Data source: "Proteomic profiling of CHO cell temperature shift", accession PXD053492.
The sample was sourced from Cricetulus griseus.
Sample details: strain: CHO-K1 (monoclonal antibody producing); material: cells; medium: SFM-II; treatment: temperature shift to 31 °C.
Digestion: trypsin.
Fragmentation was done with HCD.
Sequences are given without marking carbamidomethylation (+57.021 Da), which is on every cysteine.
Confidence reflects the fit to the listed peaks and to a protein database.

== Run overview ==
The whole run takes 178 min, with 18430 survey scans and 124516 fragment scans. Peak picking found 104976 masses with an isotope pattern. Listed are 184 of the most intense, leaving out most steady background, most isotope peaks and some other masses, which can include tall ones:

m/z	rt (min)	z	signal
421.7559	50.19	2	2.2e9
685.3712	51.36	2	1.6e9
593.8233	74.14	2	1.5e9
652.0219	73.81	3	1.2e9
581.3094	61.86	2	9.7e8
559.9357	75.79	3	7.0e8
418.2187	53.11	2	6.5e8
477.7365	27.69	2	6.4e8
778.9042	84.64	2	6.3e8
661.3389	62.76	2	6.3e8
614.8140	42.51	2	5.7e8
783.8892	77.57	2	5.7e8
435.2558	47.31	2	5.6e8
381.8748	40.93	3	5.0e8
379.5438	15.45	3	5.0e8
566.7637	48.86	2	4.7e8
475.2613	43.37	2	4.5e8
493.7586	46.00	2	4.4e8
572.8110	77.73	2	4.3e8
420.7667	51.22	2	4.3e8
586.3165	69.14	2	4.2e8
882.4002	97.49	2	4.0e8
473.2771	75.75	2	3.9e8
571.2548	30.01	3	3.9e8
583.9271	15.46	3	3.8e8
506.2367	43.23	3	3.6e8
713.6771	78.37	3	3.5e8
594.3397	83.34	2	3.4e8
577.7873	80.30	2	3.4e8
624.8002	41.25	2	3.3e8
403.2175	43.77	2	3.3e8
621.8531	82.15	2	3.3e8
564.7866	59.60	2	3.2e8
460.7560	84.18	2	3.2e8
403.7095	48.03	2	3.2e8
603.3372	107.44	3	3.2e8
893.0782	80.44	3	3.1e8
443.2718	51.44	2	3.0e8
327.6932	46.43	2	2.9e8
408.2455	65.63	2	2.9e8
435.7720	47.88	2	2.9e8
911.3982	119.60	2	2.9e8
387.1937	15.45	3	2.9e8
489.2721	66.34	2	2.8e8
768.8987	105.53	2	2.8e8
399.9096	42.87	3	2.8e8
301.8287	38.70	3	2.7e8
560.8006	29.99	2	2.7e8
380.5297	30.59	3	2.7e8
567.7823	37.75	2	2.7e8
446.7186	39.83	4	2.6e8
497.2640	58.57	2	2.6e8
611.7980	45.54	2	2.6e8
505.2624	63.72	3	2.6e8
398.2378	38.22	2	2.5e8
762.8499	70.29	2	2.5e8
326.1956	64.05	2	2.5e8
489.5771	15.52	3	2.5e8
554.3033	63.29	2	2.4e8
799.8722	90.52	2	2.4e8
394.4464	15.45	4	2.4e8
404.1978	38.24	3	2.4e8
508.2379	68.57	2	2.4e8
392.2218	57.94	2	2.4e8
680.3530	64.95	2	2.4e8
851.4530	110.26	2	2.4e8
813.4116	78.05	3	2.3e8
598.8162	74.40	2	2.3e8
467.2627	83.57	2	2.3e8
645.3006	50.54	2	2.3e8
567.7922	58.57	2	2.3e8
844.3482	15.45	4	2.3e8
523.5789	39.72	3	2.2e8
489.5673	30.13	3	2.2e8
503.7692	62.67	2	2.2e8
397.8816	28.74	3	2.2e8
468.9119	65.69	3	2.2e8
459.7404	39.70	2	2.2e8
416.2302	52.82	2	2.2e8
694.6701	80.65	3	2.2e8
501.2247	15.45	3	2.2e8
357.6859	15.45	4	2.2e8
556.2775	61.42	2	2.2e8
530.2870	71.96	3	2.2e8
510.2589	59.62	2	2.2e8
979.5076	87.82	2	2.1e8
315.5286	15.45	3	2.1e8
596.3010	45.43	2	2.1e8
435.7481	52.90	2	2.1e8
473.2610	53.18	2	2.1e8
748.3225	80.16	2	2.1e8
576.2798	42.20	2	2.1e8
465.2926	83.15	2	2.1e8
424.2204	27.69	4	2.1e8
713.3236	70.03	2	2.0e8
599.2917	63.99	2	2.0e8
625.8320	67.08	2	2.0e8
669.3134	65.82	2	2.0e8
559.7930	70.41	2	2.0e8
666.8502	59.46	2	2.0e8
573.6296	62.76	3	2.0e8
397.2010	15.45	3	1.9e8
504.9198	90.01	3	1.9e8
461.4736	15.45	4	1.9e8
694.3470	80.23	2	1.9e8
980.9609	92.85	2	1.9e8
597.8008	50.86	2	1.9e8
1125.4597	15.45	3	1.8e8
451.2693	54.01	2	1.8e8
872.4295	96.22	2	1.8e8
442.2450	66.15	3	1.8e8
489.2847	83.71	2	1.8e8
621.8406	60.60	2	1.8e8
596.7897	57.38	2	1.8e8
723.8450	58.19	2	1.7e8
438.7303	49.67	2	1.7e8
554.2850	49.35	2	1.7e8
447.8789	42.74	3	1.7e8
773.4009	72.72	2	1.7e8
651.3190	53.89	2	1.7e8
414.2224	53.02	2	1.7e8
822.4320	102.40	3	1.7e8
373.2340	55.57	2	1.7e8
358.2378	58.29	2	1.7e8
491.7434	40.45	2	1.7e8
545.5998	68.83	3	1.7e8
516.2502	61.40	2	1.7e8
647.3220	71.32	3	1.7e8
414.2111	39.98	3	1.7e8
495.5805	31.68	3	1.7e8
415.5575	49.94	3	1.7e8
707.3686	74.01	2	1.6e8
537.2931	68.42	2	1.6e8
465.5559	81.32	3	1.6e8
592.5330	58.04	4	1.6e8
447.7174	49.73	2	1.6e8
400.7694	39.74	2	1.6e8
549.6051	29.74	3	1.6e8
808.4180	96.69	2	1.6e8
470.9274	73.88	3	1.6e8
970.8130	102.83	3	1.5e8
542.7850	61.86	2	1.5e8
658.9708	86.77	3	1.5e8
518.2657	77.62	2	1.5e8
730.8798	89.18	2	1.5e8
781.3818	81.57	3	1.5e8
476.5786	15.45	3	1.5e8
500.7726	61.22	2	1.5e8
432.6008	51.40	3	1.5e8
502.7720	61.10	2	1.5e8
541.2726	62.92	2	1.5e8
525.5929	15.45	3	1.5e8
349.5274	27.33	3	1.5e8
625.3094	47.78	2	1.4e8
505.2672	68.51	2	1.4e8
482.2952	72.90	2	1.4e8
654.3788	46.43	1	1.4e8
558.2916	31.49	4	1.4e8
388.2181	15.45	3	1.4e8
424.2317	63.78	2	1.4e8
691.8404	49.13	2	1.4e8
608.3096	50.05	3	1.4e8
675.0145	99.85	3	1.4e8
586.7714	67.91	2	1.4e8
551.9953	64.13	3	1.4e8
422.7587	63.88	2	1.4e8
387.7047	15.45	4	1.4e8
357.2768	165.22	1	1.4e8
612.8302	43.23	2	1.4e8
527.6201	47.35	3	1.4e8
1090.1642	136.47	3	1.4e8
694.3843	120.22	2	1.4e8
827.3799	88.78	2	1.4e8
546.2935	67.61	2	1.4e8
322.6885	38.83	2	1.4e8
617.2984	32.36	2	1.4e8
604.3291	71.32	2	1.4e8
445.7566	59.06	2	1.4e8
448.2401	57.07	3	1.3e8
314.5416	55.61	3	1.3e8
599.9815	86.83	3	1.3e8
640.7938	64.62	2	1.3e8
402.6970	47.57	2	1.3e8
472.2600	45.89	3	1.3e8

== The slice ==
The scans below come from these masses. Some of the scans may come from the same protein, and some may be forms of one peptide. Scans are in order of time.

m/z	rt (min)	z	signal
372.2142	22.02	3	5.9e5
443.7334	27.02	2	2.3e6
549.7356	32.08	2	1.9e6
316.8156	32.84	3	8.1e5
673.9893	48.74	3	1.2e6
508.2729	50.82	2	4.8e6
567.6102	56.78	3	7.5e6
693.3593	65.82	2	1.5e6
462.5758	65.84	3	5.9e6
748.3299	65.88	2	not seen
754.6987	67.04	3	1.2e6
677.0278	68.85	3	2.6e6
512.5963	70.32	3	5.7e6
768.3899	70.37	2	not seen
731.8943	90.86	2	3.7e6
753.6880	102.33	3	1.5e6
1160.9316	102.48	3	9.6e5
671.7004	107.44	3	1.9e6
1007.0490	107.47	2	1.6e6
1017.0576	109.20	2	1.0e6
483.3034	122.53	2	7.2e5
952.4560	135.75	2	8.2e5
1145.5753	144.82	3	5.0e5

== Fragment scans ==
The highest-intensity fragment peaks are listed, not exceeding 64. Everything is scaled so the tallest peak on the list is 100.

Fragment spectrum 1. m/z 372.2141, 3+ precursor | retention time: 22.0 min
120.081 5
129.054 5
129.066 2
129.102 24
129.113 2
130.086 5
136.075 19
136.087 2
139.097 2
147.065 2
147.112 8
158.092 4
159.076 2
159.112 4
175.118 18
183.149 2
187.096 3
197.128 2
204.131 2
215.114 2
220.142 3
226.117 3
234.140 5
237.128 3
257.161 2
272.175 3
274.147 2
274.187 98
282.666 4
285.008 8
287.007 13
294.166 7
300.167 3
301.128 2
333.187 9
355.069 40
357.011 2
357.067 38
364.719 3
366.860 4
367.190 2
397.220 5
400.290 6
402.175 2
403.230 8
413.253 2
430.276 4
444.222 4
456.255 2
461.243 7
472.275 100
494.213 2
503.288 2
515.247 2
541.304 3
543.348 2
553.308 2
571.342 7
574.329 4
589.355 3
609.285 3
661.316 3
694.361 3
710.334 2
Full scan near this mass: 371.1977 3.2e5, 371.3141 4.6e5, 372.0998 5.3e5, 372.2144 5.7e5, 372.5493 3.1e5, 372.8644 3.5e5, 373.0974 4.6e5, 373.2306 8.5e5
Matched peaks:
175.118: y_1 +R
333.187: y_3 +GT
461.243: y_4 +Q
574.329: y_5 +L
300.167: b_3 +KGN
413.253: b_4 +L
541.304: b_5 +Q
158.092: y_1-NH3
444.222: y_4-NH3
456.255: y_8-H2O++
272.175: a_3
129.113: imm(R)
Possible identities: {"KGNLQLQGTR": "probable"}
Source protein: Chondroitin sulfate proteoglycan 4 (Cspg4, A0A9J7JMH9)

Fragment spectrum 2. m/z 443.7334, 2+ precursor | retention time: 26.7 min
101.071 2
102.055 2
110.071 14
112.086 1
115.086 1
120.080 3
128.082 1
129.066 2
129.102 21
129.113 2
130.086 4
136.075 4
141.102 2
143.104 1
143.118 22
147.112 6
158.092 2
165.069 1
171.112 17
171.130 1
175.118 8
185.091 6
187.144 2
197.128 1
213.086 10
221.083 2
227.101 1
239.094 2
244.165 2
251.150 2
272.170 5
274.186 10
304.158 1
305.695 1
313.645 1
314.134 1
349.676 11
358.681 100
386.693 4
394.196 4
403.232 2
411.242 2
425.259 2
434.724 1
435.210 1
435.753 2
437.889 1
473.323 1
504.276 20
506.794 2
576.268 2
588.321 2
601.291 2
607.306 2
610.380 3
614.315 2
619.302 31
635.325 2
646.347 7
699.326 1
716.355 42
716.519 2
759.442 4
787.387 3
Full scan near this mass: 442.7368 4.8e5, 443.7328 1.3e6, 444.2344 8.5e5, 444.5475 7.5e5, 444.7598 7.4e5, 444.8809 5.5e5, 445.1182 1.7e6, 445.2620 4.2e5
Matched peaks:
175.118: y_1 +R
274.186: y_2 +V
403.232: y_3 +E
504.276: y_4 +T
619.302: y_5 +D
716.355: y_6 +P
358.681: y_6++
787.387: y_7 +A
394.196: y_7++
171.112: b_2 +VA
158.092: y_1-NH3
601.291: y_5-H2O
699.326: y_6-NH3
349.676: y_6-H2O++
143.118: a_2
434.724: precursor-H2O++
185.091: internal PD-CO
213.086: internal PD
314.134: internal PDT
102.055: imm(E)
112.086: imm(R-NH3)
129.113: imm(R)
Possible identities: {"VAPDTEVR": "confident"}
Source protein: Chondroitin sulfate proteoglycan 4 (Cspg4, A0A9J7JMH9)

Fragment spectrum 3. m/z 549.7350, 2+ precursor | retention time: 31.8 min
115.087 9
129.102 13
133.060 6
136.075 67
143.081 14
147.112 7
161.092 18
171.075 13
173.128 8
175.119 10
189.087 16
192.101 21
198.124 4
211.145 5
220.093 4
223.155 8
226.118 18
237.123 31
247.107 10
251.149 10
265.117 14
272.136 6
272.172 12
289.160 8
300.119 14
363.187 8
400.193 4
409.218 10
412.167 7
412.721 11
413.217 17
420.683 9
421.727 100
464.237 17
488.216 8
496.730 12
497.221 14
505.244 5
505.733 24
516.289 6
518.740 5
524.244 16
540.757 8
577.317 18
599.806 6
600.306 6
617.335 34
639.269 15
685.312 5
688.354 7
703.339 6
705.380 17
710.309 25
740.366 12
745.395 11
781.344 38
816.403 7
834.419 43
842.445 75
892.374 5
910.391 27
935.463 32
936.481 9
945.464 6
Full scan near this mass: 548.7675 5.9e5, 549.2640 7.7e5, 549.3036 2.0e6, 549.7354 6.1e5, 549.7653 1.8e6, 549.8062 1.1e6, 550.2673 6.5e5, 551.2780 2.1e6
Matched peaks:
175.119: y_1 +R
409.218: y_3 +SF
524.244: y_4 +D
639.269: y_5 +D
710.309: y_6 +A
781.344: y_7 +A
910.391: y_8 +E
189.087: b_2 +TS
892.374: y_8-H2O
171.075: b_2-H2O
300.119: b_3-H2O
161.092: a_2
Possible identities: {"TSEAADDSFR": "confident"}
Source protein: Chondroitin sulfate proteoglycan 4 (Cspg4, A0A9J7JMH9)
Probable co-eluting peptide: YTEQITSEK, 2+, precursor 549.76. Ions: y_1 147.112, b_2 265.117, y_3 363.187, y_4 464.237, y_5 577.317, y_6 705.380, y_7 834.419, y_8 935.463

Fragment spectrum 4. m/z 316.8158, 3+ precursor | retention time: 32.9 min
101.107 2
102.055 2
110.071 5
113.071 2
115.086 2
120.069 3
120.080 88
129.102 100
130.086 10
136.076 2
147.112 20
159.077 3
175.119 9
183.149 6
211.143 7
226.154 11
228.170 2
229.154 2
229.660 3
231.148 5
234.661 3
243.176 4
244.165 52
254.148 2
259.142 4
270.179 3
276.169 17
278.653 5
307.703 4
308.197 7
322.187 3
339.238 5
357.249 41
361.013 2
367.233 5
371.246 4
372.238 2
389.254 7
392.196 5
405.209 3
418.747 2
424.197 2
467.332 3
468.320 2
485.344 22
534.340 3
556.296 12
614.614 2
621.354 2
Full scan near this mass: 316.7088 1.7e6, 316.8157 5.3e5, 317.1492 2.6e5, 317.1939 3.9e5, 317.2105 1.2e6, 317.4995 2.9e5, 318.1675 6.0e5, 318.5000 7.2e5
Matched peaks:
175.119: y_1 +R
322.187: y_2 +F
556.296: y_4 +PH
278.653: y_4++
424.197: y_7++ +GSM[+15.9949]
159.077: b_2 +TG
392.196: y_7-CH4SO++
110.071: imm(H)
120.080: imm(F)
Possible identities: {"TGSM[+15.9949]PHFR": "probable"}
Source protein: Chondroitin sulfate proteoglycan 4 (Cspg4, A0A9J7JMH9)

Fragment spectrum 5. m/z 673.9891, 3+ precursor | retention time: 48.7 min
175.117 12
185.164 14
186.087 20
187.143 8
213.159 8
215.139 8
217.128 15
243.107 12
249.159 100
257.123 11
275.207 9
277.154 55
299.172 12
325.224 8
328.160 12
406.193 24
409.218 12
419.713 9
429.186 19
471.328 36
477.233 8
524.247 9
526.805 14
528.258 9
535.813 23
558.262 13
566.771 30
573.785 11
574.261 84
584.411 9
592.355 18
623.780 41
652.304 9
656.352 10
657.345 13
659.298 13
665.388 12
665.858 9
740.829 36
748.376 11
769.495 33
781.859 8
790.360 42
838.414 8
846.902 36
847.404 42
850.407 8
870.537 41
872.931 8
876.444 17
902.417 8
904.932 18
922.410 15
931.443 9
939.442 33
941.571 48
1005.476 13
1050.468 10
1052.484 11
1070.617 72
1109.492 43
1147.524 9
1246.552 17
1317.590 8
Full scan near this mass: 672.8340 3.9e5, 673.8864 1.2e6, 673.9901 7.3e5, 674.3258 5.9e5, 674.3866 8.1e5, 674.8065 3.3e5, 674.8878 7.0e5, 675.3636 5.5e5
Matched peaks:
175.117: y_1 +R
409.218: y_3 +SF
524.247: y_4 +D
652.304: y_5 +Q
1109.492: y_11
1246.552: y_12 +H
623.780: y_12++
1317.590: y_13 +A
659.298: y_13++
740.829: y_14++ +Y
790.360: y_15++ +V
846.902: y_16++ +L
939.442: y_18++ +GQ
328.160: b_4
781.859: y_15-NH3++
902.417: y_17-NH3++
257.123: internal AGQ
299.172: internal GQL
429.186: internal YAHG
847.404: y_16++ iso1
Possible identities: {"AAGQLVYAHGGGGTQQDSFR": "confident"}
Source protein: Chondroitin sulfate proteoglycan 4 (Cspg4, A0A9J7JMH9)

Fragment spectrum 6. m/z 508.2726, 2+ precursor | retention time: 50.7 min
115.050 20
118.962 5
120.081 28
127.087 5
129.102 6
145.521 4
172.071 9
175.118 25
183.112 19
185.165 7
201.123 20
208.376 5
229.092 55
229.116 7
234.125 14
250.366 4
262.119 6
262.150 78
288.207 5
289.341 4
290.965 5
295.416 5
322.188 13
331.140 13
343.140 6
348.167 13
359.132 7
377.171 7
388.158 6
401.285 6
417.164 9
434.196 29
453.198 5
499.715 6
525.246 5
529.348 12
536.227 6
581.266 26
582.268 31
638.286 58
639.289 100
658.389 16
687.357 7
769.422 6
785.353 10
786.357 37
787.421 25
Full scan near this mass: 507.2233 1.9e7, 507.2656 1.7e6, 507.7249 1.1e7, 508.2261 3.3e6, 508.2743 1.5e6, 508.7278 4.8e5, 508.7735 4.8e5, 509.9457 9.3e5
Matched peaks:
175.118: y_1 +R
288.207: y_2 +I
401.285: y_3 +L
529.348: y_4 +Q
658.389: y_5 +E
787.421: y_6 +E
229.116: b_2 +EV
769.422: y_6-H2O
201.123: a_2
Possible identities: {"EVEEQLIR": "confident"}
Source protein: Chondroitin sulfate proteoglycan 4 (Cspg4, A0A9J7JMH9)
Probable co-eluting peptide: GGNFGFGDSR, 2+, precursor 507.22. Ions: b_2 115.050, b_3 229.092, y_2 262.150, y_4 434.196, y_5 581.266, y_6 638.286, y_7 785.353

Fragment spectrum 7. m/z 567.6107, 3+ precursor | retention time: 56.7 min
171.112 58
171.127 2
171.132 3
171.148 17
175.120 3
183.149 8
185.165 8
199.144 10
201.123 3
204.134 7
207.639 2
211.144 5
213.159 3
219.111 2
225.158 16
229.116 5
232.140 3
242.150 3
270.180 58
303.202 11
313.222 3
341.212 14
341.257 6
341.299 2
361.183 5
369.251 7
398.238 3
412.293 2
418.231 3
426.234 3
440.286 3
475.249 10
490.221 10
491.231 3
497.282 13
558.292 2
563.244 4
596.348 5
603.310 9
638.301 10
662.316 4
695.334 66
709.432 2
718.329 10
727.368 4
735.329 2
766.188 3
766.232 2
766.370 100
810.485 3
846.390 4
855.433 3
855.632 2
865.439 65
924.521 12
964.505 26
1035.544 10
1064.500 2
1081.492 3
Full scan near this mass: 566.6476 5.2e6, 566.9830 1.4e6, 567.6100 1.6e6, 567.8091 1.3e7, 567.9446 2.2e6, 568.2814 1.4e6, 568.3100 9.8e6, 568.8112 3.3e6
Matched peaks:
175.120: y_1 +R
232.140: y_2 +G
361.183: y_3 +E
490.221: y_4 +E
603.310: y_5 +L
718.329: y_6 +D
846.390: y_7 +Q
213.159: b_2 +LV
727.368: b_6
855.433: b_7 +Q
1081.492: b_9-NH3
662.316: b_11-NH3++
185.165: a_2
Possible identities: {"LVEHFTQQDLEEGR": "probable"}
Source protein: Chondroitin sulfate proteoglycan 4 (Cspg4, A0A9J7JMH9)

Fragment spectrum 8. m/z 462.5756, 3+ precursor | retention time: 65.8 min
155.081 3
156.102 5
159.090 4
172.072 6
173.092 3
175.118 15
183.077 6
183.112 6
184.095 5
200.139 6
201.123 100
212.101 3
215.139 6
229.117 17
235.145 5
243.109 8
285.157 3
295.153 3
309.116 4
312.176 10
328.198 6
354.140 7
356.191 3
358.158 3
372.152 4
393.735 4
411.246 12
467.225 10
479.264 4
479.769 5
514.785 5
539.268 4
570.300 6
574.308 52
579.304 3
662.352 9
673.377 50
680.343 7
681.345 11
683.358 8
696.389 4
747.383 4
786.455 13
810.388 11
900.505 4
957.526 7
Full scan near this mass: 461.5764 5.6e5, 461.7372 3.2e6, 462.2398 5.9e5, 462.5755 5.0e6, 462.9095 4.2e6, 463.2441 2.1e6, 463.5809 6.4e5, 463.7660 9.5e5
Matched peaks:
175.118: y_1 +R
312.176: y_2 +H
411.246: y_3 +V
574.308: y_4 +Y
673.377: y_5 +V
786.455: y_6 +I
393.735: y_6++
900.505: y_7 +N
957.526: y_8 +G
479.264: y_8++
514.785: y_9++ +A
579.304: y_10++ +E
229.117: b_2 +DL
358.158: b_3 +E
295.153: y_2-NH3
570.300: y_10-H2O++
201.123: a_2
172.072: internal GN
243.109: internal AGN
285.157: internal GNI
356.191: internal AGNI
372.152: internal EAGN
479.769: y_8++ iso1
Possible identities: {"DLEAGNIVYVHR": "confident"}
Source protein: Chondroitin sulfate proteoglycan 4 (Cspg4, A0A9J7JMH9)

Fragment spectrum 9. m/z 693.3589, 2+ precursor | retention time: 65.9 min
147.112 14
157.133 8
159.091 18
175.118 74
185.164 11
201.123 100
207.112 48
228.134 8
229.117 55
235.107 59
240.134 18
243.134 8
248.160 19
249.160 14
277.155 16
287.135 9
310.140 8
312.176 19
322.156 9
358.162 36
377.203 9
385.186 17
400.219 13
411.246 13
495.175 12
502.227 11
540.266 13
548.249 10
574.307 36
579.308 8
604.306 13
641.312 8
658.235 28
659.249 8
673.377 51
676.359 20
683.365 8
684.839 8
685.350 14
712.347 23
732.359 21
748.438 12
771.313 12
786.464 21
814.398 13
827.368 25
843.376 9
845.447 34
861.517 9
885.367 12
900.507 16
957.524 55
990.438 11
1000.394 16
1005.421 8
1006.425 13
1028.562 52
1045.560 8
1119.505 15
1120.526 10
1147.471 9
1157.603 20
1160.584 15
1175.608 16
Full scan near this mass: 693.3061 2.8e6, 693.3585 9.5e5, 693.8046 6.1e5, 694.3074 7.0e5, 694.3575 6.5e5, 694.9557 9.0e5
The same neutral mass as scan 8, at another charge and at about the same time. Recurring here: that scan's y_2, y_3, y_4, y_5, y_6, y_7, y_8 and y_10++.
Matched peaks:
175.118: y_1 +R
312.176: y_2 +H
411.246: y_3 +V
574.307: y_4 +Y
673.377: y_5 +V
786.464: y_6 +I
900.507: y_7 +N
957.524: y_8 +G
1028.562: y_9 +A
1157.603: y_10 +E
579.308: y_10++
229.117: b_2 +DL
358.162: b_3 +E
201.123: a_2
684.839: precursor-NH3++
228.134: internal NI
243.134: internal LE
Possible identities: {"DLEAGNIVYVHR": "confident"}
Source protein: Chondroitin sulfate proteoglycan 4 (Cspg4, A0A9J7JMH9)

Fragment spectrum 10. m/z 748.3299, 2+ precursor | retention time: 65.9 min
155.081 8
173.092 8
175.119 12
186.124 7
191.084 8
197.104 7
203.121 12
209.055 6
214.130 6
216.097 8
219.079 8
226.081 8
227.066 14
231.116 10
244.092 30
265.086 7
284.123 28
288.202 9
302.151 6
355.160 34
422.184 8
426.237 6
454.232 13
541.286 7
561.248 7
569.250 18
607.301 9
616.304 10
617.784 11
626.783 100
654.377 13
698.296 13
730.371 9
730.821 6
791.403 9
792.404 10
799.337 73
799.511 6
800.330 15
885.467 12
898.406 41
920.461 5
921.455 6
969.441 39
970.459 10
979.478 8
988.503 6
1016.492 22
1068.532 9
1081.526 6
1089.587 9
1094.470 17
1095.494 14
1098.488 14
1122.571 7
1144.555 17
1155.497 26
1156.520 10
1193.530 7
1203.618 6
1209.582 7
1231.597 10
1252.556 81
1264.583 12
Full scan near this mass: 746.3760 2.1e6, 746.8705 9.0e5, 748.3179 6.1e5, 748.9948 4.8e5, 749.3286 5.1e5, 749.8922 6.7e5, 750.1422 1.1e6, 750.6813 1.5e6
Matched peaks:
175.119: y_1 +R
422.184: y_3 +SC
569.250: y_4 +F
698.296: y_5 +E
799.337: y_6 +T
898.406: y_7 +V
969.441: y_8 +A
1098.488: y_9 +E
1155.497: y_10 +G
1252.556: y_11 +P
626.783: y_11++
244.092: b_2 +DQ
617.784: y_11-H2O++
226.081: b_2-H2O
227.066: b_2-NH3
216.097: a_2
155.081: internal PG
284.123: internal PGE
355.160: internal PGEA
Possible identities: {"DQPGEAVTEFSCR": "probable"}
Source protein: Chondroitin sulfate proteoglycan 4 (Cspg4, A0A9J7JMH9)

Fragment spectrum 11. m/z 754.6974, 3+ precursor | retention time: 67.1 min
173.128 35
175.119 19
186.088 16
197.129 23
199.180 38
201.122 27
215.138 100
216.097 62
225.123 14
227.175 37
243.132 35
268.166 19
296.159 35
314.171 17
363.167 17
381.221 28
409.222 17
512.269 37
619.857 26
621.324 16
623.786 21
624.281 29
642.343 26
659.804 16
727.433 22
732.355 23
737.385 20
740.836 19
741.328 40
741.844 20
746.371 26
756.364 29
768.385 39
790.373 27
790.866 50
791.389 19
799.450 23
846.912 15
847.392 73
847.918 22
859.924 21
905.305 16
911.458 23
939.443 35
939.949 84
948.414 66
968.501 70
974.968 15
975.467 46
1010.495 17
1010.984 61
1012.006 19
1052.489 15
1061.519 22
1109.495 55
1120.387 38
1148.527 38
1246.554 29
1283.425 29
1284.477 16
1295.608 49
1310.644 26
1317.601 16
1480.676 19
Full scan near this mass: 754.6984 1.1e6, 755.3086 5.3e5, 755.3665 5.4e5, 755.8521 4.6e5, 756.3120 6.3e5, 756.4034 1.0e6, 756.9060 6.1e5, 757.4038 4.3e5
Compared with scan 5, the neutral mass is about 242.12 Da heavier. Shared peaks include that scan's y_11, y_12, y_12++, y_13, y_14++, y_15++, y_16++ and y_18++.
Matched peaks:
175.119: y_1 +R
409.222: y_3 +SF
1052.489: y_10
1109.495: y_11 +G
1246.554: y_12 +H
623.786: y_12++
1317.601: y_13 +A
1480.676: y_14 +Y
740.836: y_14++
790.373: y_15++ +V
846.912: y_16++ +L
939.443: y_18++ +GQ
974.968: y_19++ +A
1010.495: y_20++ +A
243.132: b_2 +EL
314.171: b_3 +A
225.123: b_2-H2O
296.159: b_3-H2O
215.138: a_2
216.097: internal GGT
Possible identities: {"ELAAGQLVYAHGGGGTQQDSFR": "confident"}
Source protein: Chondroitin sulfate proteoglycan 4 (Cspg4, A0A9J7JMH9)

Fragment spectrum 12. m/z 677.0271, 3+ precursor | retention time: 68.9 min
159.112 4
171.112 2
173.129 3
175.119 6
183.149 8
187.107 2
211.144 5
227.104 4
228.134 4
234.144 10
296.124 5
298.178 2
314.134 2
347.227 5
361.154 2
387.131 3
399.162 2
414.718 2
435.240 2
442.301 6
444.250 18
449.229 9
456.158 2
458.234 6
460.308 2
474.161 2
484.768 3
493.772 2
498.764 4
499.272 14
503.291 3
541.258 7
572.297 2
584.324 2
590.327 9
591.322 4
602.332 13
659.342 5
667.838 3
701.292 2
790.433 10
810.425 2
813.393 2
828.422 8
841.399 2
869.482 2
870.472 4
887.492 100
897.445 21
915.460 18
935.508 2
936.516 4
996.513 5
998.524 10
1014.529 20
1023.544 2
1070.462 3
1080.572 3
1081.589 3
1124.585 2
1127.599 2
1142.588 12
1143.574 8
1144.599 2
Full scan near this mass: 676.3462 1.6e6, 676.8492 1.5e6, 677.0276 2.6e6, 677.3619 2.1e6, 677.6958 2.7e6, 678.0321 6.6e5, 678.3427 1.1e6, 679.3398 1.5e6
Matched peaks:
175.119: y_1 +R
503.291: y_4 +QSL
590.327: y_5 +S
790.433: y_7 +LS
887.492: y_8 +P
444.250: y_8++
442.301: b_4
602.332: b_5 +C
828.422: b_7 +PE
414.718: b_7++
915.460: b_8 +S
458.234: b_8++
1014.529: b_9 +V
1142.588: b_10 +Q
659.342: y_6-H2O
869.482: y_8-H2O
870.472: y_8-NH3
435.240: y_8-H2O++
998.524: y_9-NH3
499.272: y_9-H2O++
584.324: b_5-H2O
810.425: b_7-H2O
897.445: b_8-H2O
449.229: b_8-H2O++
996.513: b_9-H2O
498.764: b_9-H2O++
1124.585: b_10-H2O
159.112: internal SV-CO
183.149: internal PL-CO
187.107: internal SV
211.144: internal PL
227.104: internal PE
228.134: internal VQ
296.124: internal PES-H2O
298.178: internal PLS
314.134: internal PES
361.154: internal TVC
387.131: internal CPE
474.161: internal CPES
541.258: internal PESVQ
Possible identities: {"KLTVCPESVQPLSSQSLR": "confident"}
Source protein: Chondroitin sulfate proteoglycan 4 (Cspg4, A0A9J7JMH9)

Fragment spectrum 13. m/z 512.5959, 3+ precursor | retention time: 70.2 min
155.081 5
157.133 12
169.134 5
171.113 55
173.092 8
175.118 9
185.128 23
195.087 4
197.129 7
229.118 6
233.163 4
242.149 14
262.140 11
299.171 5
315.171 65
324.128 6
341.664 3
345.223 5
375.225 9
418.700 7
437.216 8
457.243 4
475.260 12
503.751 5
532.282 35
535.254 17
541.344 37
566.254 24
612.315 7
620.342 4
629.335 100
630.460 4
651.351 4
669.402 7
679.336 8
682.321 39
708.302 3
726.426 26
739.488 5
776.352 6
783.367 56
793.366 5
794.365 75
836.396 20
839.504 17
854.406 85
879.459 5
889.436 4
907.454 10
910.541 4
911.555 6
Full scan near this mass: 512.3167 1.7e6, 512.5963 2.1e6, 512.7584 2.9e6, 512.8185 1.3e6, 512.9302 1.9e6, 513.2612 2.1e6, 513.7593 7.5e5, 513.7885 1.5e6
Matched peaks:
175.118: y_1 +R
475.260: y_4 +AQT
532.282: y_5 +G
629.335: y_6 +P
315.171: y_6++
195.087: b_2 +HG
324.128: b_3 +E
437.216: b_4 +L
566.254: b_5 +E
679.336: b_6 +L
794.365: b_7 +D
907.454: b_8 +I
776.352: b_7-H2O
889.436: b_8-H2O
879.459: a_8
155.081: internal PG
229.118: internal LD
Possible identities: {"HGELELDIPGAQTR": "confident"}
Source protein: Chondroitin sulfate proteoglycan 4 (Cspg4, A0A9J7JMH9)
Probable co-eluting peptide: GLATFCLDK, 2+, precursor 512.76. Ions: b_2 171.113, b_3 242.149, y_2 262.140, y_3 375.225, y_4 535.254, y_5 682.321, y_6 783.367, y_7 854.406

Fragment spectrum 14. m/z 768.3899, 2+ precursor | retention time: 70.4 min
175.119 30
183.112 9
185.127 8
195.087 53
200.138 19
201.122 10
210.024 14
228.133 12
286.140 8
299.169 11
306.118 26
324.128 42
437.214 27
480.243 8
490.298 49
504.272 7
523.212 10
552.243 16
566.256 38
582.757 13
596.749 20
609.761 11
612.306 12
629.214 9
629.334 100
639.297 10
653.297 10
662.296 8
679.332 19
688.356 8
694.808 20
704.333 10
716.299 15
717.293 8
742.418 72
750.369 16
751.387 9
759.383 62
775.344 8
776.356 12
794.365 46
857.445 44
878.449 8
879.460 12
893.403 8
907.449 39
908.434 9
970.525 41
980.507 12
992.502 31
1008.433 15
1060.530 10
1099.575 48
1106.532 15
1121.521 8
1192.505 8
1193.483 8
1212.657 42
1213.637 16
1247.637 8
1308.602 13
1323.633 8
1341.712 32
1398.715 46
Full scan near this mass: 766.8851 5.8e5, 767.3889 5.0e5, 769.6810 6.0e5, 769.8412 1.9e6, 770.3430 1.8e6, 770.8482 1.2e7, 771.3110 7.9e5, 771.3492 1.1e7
Same neutral mass as scan 13, at another charge and at about the same time. Recurring here: that scan's b_3, b_4, b_5, b_6, b_7, b_8, y_1 and y_6.
Matched peaks:
175.119: y_1 +R
629.334: y_6
742.418: y_7 +I
857.445: y_8 +D
970.525: y_9 +L
1099.575: y_10 +E
1212.657: y_11 +L
1398.715: y_13 +GE
195.087: b_2 +HG
324.128: b_3 +E
437.214: b_4 +L
566.256: b_5 +E
679.332: b_6 +L
794.365: b_7 +D
907.449: b_8 +I
612.306: y_6-NH3
306.118: b_3-H2O
776.356: b_7-H2O
879.460: a_8
759.383: precursor-H2O++
Possible identities: {"HGELELDIPGAQTR": "confident"}
Source protein: Chondroitin sulfate proteoglycan 4 (Cspg4, A0A9J7JMH9)

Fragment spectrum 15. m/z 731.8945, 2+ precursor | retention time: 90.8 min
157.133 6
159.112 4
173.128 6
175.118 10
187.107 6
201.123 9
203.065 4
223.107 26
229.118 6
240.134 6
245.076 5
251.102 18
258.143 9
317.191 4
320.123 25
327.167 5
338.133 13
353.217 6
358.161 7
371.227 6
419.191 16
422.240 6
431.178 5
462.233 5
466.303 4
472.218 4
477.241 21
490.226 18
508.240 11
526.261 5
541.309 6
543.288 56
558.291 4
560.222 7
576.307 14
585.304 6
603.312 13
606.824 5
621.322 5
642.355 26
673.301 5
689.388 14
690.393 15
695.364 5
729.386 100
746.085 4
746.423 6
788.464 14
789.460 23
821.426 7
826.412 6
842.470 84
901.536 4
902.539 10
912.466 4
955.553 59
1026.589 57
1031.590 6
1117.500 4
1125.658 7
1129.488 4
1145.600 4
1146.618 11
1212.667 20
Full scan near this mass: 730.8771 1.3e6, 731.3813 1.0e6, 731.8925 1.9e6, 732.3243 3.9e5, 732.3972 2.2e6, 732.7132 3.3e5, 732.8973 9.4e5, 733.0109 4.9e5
Matched peaks:
175.118: y_1 +R
317.191: y_3 +AA
543.288: y_5 +PE
642.355: y_6 +V
729.386: y_7 +S
842.470: y_8 +L
955.553: y_9 +L
1026.589: y_10 +A
1125.658: y_11 +V
251.102: b_2 +SY
338.133: b_3 +S
508.240: b_5 +VA
621.322: b_6 +L
526.261: y_5-NH3
320.123: b_3-H2O
419.191: b_4-H2O
490.226: b_5-H2O
603.312: b_6-H2O
223.107: a_2
159.112: internal SV-CO
173.128: internal LS-CO
187.107: internal SV
201.123: internal LS
240.134: internal SVA-H2O
258.143: internal SVA
371.227: internal SVAL
Possible identities: {"SYSVALLSVPEAAR": "confident"}
Source protein: Chondroitin sulfate proteoglycan 4 (Cspg4, A0A9J7JMH9)
Probable co-eluting peptide: SDIDEIVLVGGSTR, 2+, precursor 730.88. Ions: b_2 203.065, b_4 431.178, y_5 477.241, y_6 576.307, b_6 673.301, y_7 689.388, y_8 788.464

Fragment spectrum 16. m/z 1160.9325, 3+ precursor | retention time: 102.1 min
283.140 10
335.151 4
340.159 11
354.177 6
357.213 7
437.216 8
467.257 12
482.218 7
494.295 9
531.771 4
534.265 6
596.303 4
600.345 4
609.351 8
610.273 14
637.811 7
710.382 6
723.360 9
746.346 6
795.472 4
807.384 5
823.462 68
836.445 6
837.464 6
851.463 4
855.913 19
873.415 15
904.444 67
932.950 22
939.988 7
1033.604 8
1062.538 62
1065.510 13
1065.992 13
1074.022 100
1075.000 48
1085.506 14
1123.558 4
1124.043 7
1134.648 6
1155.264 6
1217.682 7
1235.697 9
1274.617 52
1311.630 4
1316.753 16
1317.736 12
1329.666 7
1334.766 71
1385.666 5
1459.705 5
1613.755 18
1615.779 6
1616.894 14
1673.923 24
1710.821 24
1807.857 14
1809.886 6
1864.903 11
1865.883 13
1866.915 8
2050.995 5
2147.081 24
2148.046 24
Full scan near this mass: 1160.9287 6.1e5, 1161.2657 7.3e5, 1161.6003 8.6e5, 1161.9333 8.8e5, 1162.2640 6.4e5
Matched peaks:
335.151: y_2 +CR
482.218: y_3 +F
610.273: y_4 +Q
723.360: y_5 +L
836.445: y_6 +L
1062.538: y_8 +PE
531.771: y_8++
1274.617: y_10 +PD
637.811: y_10++
1459.705: y_12 +GQ
1613.755: y_14 +PG
807.384: y_14++
1710.821: y_15 +P
855.913: y_15++
1807.857: y_16 +P
904.444: y_16++
1864.903: y_17 +G
932.950: y_17++
1074.022: y_20++ +PGQ
1123.558: y_21++ +V
1329.666: y_25++
357.213: b_3 +KVE
710.382: b_7
823.462: b_8 +I
1033.604: b_10 +PL
1134.648: b_11 +T
1235.697: b_12 +T
1334.766: b_13 +V
1616.894: b_16 +PGQ
1673.923: b_17 +G
837.464: b_17++
1385.666: y_11-NH3
1065.510: y_20-NH3++
1217.682: b_12-H2O
609.351: b_12-H2O++
1316.753: b_13-H2O
1317.736: b_13-NH3
795.472: a_8
1155.264: precursor-NH3+++
283.140: internal PGQ
340.159: internal PGQG
354.177: internal PGQA
437.216: internal PGQGP
467.257: internal PGQAI
534.265: internal PGQGPP
Possible identities: {"KVEPGQAIPLTTVPGQGPPPGGQPDPELLQFCR": "confident"}
Source protein: Chondroitin sulfate proteoglycan 4 (Cspg4, A0A9J7JMH9)

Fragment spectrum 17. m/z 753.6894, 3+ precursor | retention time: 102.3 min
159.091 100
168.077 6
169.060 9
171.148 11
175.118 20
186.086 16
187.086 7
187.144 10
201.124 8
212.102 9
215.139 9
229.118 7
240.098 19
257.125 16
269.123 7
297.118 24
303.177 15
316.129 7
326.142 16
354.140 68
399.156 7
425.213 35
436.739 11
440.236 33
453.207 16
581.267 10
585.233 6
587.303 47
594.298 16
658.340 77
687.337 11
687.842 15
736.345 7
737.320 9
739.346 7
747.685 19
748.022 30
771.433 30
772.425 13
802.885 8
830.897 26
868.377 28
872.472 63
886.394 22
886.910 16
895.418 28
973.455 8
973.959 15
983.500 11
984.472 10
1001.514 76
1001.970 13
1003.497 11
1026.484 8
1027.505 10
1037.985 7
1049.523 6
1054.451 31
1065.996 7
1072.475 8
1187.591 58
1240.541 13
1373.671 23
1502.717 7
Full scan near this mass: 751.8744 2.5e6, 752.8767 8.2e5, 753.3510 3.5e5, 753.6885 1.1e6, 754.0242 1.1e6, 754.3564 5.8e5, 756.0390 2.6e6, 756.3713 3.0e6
Matched peaks:
175.118: y_1 +R
303.177: y_2 +Q
440.236: y_3 +H
587.303: y_4 +F
658.340: y_5 +A
771.433: y_6 +L
872.472: y_7 +T
436.739: y_7++
1001.514: y_8 +E
1187.591: y_9 +W
594.298: y_9++
1373.671: y_10 +W
687.337: y_10++
1502.717: y_11 +E
830.897: y_13++ +GT
895.418: y_14++ +E
973.455: y_16++ +GV
1001.970: y_17++ +G
1065.996: y_19++ +GA
186.086: b_2 +QG
257.125: b_3 +A
886.394: b_10
1072.475: b_11 +W
983.500: y_8-H2O
984.472: y_8-NH3
886.910: y_14-NH3++
168.077: b_2-H2O
169.060: b_2-NH3
240.098: b_3-NH3
297.118: b_4-NH3
354.140: b_5-NH3
453.207: b_6-NH3
581.267: b_7-H2O
739.346: b_9-H2O
868.377: b_10-H2O
1054.451: b_11-H2O
1240.541: b_12-H2O
747.685: precursor-H2O+++
748.022: precursor-NH3+++
187.144: internal TL-CO
201.124: internal VE-CO
215.139: internal TL
229.118: internal VE
316.129: internal EW
159.091: imm(W)
687.842: y_10++ iso1
973.959: y_16++ iso1
Possible identities: {"QGAGGVEGTEWWETLAFHQR": "confident"}
Source protein: Chondroitin sulfate proteoglycan 4 (Cspg4, A0A9J7JMH9)

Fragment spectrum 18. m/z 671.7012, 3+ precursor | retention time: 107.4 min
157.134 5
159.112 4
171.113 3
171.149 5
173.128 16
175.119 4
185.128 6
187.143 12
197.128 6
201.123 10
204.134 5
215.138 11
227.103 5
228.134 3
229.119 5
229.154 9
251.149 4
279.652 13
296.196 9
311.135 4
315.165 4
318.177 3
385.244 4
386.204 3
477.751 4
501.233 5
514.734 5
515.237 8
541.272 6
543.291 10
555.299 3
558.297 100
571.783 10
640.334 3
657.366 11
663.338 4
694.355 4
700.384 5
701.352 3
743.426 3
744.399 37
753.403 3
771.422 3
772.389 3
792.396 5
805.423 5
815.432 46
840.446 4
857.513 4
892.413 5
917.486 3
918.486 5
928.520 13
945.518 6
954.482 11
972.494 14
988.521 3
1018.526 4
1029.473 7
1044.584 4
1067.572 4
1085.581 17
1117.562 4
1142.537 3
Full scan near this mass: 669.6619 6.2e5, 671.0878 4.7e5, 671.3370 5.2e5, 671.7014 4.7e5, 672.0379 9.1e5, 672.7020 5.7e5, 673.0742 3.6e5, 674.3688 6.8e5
Matched peaks:
175.119: y_1 +R
558.297: y_5
279.652: y_5++
657.366: y_6 +V
744.399: y_7 +S
815.432: y_8 +A
928.520: y_9 +L
215.138: b_2 +IT
385.244: b_4 +VA
700.384: b_7 +SLD
771.422: b_8 +A
972.494: b_10 +SN
1085.581: b_11 +L
541.272: y_5-NH3
640.334: y_6-NH3
197.128: b_2-H2O
296.196: b_3-H2O
753.403: b_8-H2O
840.446: b_9-H2O
954.482: b_10-H2O
1067.572: b_11-H2O
187.143: a_2
743.426: a_8
157.134: internal LA-CO
171.113: internal VA
173.128: internal TV-CO
185.128: internal LA
201.123: internal TV
228.134: internal NL
229.119: internal LD
315.165: internal SNL
386.204: internal ASNL
Possible identities: {"ITVASLDASNLLASVPASQR": "confident"}
Source protein: Chondroitin sulfate proteoglycan 4 (Cspg4, A0A9J7JMH9)

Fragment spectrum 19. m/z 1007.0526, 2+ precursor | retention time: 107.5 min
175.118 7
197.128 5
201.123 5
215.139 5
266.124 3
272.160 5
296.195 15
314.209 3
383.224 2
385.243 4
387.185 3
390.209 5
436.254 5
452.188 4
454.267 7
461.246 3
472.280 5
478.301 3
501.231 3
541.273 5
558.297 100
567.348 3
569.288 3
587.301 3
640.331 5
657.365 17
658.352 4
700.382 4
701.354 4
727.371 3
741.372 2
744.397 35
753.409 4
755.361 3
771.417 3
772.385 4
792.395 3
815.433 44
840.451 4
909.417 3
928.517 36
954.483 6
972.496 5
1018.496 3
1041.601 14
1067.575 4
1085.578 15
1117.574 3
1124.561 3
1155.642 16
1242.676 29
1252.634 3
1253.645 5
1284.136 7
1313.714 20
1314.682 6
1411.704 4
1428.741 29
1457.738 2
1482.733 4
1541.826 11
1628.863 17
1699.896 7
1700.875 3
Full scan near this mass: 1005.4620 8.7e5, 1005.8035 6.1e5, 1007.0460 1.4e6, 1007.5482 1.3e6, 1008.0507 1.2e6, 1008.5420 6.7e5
Same neutral mass as scan 18, in a different charge state and at about the same time. The peaks in common include that scan's b_10, b_11, y_1, y_5, y_6, y_7, y_8 and y_9.
Matched peaks:
175.118: y_1 +R
390.209: y_3 +SQ
461.246: y_4 +A
558.297: y_5 +P
657.365: y_6 +V
744.397: y_7 +S
815.433: y_8 +A
928.517: y_9 +L
1041.601: y_10 +L
1155.642: y_11 +N
1242.676: y_12 +S
1313.714: y_13 +A
1428.741: y_14 +D
1541.826: y_15 +L
1628.863: y_16 +S
1699.896: y_17 +A
215.139: b_2 +IT
314.209: b_3 +V
385.243: b_4 +A
472.280: b_5 +S
700.382: b_7 +LD
771.417: b_8 +A
972.496: b_10 +SN
1085.578: b_11 +L
541.273: y_5-NH3
727.371: y_7-NH3
1411.704: y_14-NH3
197.128: b_2-H2O
296.195: b_3-H2O
454.267: b_5-H2O
567.348: b_6-H2O
753.409: b_8-H2O
840.451: b_9-H2O
954.483: b_10-H2O
1067.575: b_11-H2O
201.123: internal TV
272.160: internal TVA
387.185: internal ASLD
Possible identities: {"ITVASLDASNLLASVPASQR": "confident"}
Source protein: Chondroitin sulfate proteoglycan 4 (Cspg4, A0A9J7JMH9)

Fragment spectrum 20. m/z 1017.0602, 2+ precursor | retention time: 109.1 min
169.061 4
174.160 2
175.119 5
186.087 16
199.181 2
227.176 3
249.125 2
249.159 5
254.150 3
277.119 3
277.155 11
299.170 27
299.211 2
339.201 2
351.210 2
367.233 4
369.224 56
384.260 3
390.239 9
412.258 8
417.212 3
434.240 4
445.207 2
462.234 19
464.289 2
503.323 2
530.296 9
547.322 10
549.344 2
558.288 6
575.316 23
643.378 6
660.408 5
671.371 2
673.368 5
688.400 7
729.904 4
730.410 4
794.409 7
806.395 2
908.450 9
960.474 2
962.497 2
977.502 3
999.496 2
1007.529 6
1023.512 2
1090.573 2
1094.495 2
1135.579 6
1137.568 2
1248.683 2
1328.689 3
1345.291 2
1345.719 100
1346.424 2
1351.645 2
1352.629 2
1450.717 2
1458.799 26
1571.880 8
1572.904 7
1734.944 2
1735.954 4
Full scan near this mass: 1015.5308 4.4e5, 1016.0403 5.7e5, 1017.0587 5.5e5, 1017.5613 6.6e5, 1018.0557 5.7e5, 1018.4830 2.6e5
Matched peaks:
175.119: y_1 +R
369.224: y_3 +PP
794.409: y_7
908.450: y_8 +N
1007.529: y_9 +V
1135.579: y_10 +Q
1345.719: y_12 +PI
673.368: y_12++
1458.799: y_13 +L
729.904: y_13++
1571.880: y_14 +I
1734.944: y_15 +Y
186.087: b_2 +GQ
299.170: b_3 +I
462.234: b_4 +Y
575.316: b_5 +I
688.400: b_6 +L
351.210: y_3-H2O
1328.689: y_12-NH3
169.061: b_2-NH3
445.207: b_4-NH3
558.288: b_5-NH3
671.371: b_6-NH3
434.240: a_4
547.322: a_5
660.408: a_6
199.181: internal IL-CO
227.176: internal IL
249.159: internal IY-CO
277.155: internal IY
339.201: internal PIQ
390.239: internal IYI
503.323: internal IYIL
730.410: y_13++ iso1
1735.954: y_15 iso1
Possible identities: {"GQIYILPIQVNPVNDPPR": "confident"}
Source protein: Chondroitin sulfate proteoglycan 4 (Cspg4, A0A9J7JMH9)

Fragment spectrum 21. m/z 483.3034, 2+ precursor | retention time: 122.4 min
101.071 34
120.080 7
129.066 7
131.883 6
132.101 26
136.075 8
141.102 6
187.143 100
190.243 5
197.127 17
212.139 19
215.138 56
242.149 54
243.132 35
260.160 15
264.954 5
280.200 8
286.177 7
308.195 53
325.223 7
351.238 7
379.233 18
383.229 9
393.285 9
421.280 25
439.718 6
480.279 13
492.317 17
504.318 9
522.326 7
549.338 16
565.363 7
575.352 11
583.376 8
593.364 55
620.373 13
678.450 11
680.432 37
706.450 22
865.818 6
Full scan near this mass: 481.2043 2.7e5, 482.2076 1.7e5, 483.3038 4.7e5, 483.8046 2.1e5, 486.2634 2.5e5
Matched peaks:
132.101: y_1 +I
260.160: y_2 +Q
583.376: y_5 +PLL
680.432: y_6 +P
215.138: b_2 +TL
286.177: b_3 +A
383.229: b_4 +P
480.279: b_5 +P
593.364: b_6 +L
706.450: b_7 +L
242.149: y_2-H2O
243.132: y_2-NH3
197.127: b_2-H2O
575.352: b_6-H2O
187.143: a_2
678.450: a_7
308.195: internal PPL
379.233: internal LAPP
421.280: internal PPLL
549.338: internal PPLLQ
101.071: imm(Q)
Possible identities: {"TLAPPLLQI": "confident"}
Source protein: Chondroitin sulfate proteoglycan 4 (Cspg4, A0A9J7JMH9)

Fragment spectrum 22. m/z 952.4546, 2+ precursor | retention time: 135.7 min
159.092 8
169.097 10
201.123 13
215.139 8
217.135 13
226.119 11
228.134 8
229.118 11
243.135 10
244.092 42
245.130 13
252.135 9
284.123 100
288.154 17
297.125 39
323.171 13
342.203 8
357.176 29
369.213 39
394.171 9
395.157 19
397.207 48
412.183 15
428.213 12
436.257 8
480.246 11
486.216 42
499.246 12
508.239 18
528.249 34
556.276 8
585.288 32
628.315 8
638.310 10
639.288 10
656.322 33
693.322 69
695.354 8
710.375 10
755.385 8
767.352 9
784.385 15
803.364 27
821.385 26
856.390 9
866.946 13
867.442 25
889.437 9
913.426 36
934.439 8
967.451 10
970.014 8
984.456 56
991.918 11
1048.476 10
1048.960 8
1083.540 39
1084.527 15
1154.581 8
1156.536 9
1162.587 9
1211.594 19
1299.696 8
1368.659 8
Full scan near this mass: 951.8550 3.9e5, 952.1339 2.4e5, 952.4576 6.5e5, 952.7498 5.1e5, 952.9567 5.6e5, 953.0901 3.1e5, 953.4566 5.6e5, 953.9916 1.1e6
Matched peaks:
297.125: y_2 +MF
693.322: y_6
821.385: y_7 +Q
244.092: b_2 +DQ
357.176: b_3 +L
486.216: b_4 +E
585.288: b_5 +V
656.322: b_6 +A
784.385: b_7 +Q
913.426: b_8 +E
984.456: b_9 +A
1083.540: b_10 +V
1211.594: b_11 +Q
803.364: y_7-H2O
638.310: b_6-H2O
639.288: b_6-NH3
767.352: b_7-NH3
967.451: b_9-NH3
169.097: internal PA
201.123: internal EV-CO
215.139: internal LE-CO
217.135: internal IM-CO
226.119: internal QP
228.134: internal VQ
229.118: internal EV
243.135: internal LE
245.130: internal IM
284.123: internal PAD
342.203: internal LEV
397.207: internal PADI
412.183: internal QPAD
428.213: internal EVAQ
528.249: internal PADIM
Possible identities: {"DQLEVAQEAVQPADIMF": "confident"}
Source protein: Chondroitin sulfate proteoglycan 4 (Cspg4, A0A9J7JMH9)

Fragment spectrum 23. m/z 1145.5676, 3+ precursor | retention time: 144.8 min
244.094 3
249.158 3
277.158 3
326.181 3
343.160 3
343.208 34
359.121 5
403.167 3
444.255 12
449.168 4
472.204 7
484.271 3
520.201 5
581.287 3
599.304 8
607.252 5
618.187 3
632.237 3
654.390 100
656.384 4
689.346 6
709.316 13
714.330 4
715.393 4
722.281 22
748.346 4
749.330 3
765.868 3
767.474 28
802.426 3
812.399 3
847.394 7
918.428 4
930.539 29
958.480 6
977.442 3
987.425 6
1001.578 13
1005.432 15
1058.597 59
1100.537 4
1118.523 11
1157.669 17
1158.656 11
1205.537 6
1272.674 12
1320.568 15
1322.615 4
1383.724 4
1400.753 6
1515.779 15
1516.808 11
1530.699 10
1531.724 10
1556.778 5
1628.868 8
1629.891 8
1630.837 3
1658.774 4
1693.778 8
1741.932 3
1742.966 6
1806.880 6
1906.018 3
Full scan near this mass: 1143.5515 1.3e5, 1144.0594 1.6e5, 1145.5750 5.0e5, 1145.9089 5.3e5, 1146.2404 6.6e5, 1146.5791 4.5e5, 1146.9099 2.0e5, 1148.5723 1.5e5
Matched peaks:
343.208: y_3 +PAR
444.255: y_4 +T
654.390: y_6 +PL
767.474: y_7 +L
930.539: y_8 +Y
1001.578: y_9 +A
1058.597: y_10 +G
1157.669: y_11 +V
1272.674: y_12 +D
1400.753: y_13 +Q
1515.779: y_14 +D
1628.868: y_15 +L
1741.932: y_16 +I
403.167: b_4
607.252: b_6 +GF
722.281: b_7 +D
1005.432: b_10 +PSV
1118.523: b_11 +L
1205.537: b_12 +S
1320.568: b_13 +D
1530.699: b_15 +PL
1693.778: b_16 +Y
1806.880: b_17 +I
326.181: y_3-NH3
1383.724: y_13-NH3
987.425: b_10-H2O
977.442: a_10
244.094: internal DQ
343.160: internal QDV
359.121: internal DQD
449.168: internal EGFD
472.204: internal LDQD
599.304: internal PSVLSD
Possible identities: {"MAAEGFDPSVLSDPLYILDQDVGAYLPLTPAR": "confident"}
Source protein: long-chain-fatty-acid--CoA ligase (Slc27a3, G3HC13)

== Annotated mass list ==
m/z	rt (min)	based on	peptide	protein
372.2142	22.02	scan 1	KGNLQLQGTR	Cspg4
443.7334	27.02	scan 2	VAPDTEVR	Cspg4
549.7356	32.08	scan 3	TSEAADDSFR	Cspg4
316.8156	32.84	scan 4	TGSM[+15.9949]PHFR	Cspg4
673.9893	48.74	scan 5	AAGQLVYAHGGGGTQQDSFR	Cspg4
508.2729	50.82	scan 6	EVEEQLIR	Cspg4
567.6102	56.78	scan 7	LVEHFTQQDLEEGR	Cspg4
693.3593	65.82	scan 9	DLEAGNIVYVHR	Cspg4
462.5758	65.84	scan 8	DLEAGNIVYVHR	Cspg4
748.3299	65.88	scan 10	DQPGEAVTEFSCR	Cspg4
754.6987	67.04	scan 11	ELAAGQLVYAHGGGGTQQDSFR	Cspg4
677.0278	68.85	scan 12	KLTVCPESVQPLSSQSLR	Cspg4
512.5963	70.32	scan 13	HGELELDIPGAQTR	Cspg4
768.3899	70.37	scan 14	HGELELDIPGAQTR	Cspg4
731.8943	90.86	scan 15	SYSVALLSVPEAAR	Cspg4
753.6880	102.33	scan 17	QGAGGVEGTEWWETLAFHQR	Cspg4
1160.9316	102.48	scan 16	KVEPGQAIPLTTVPGQGPPPGGQPDPELLQFCR	Cspg4
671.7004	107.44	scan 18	ITVASLDASNLLASVPASQR	Cspg4
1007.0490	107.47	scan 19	ITVASLDASNLLASVPASQR	Cspg4
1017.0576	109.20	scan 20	GQIYILPIQVNPVNDPPR	Cspg4
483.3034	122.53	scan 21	TLAPPLLQI	Cspg4
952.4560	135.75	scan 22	DQLEVAQEAVQPADIMF	Cspg4
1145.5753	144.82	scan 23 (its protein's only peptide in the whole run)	MAAEGFDPSVLSDPLYILDQDVGAYLPLTPAR	Slc27a3 (rests on one peptide)

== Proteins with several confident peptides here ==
- Scans 1, 2, 3, 4, 5, 6, 7, 8, 9, 10, 11, 12, 13, 14, 15, 16, 17, 18, 19, 20, 21 and 22: 19 peptides of Chondroitin sulfate proteoglycan 4 (Cspg4, A0A9J7JMH9). These scans cover residues 478-491, 537-554, 607-631, 715-734, 832-841, 866-875, 1261-1277, 1375-1383, 1425-1432, 1526-1533, 1590-1607, 1724-1743, 1779-1800, 2078-2085, 2110-2123, 2171-2184 and 2278-2310 of its 2323 residues.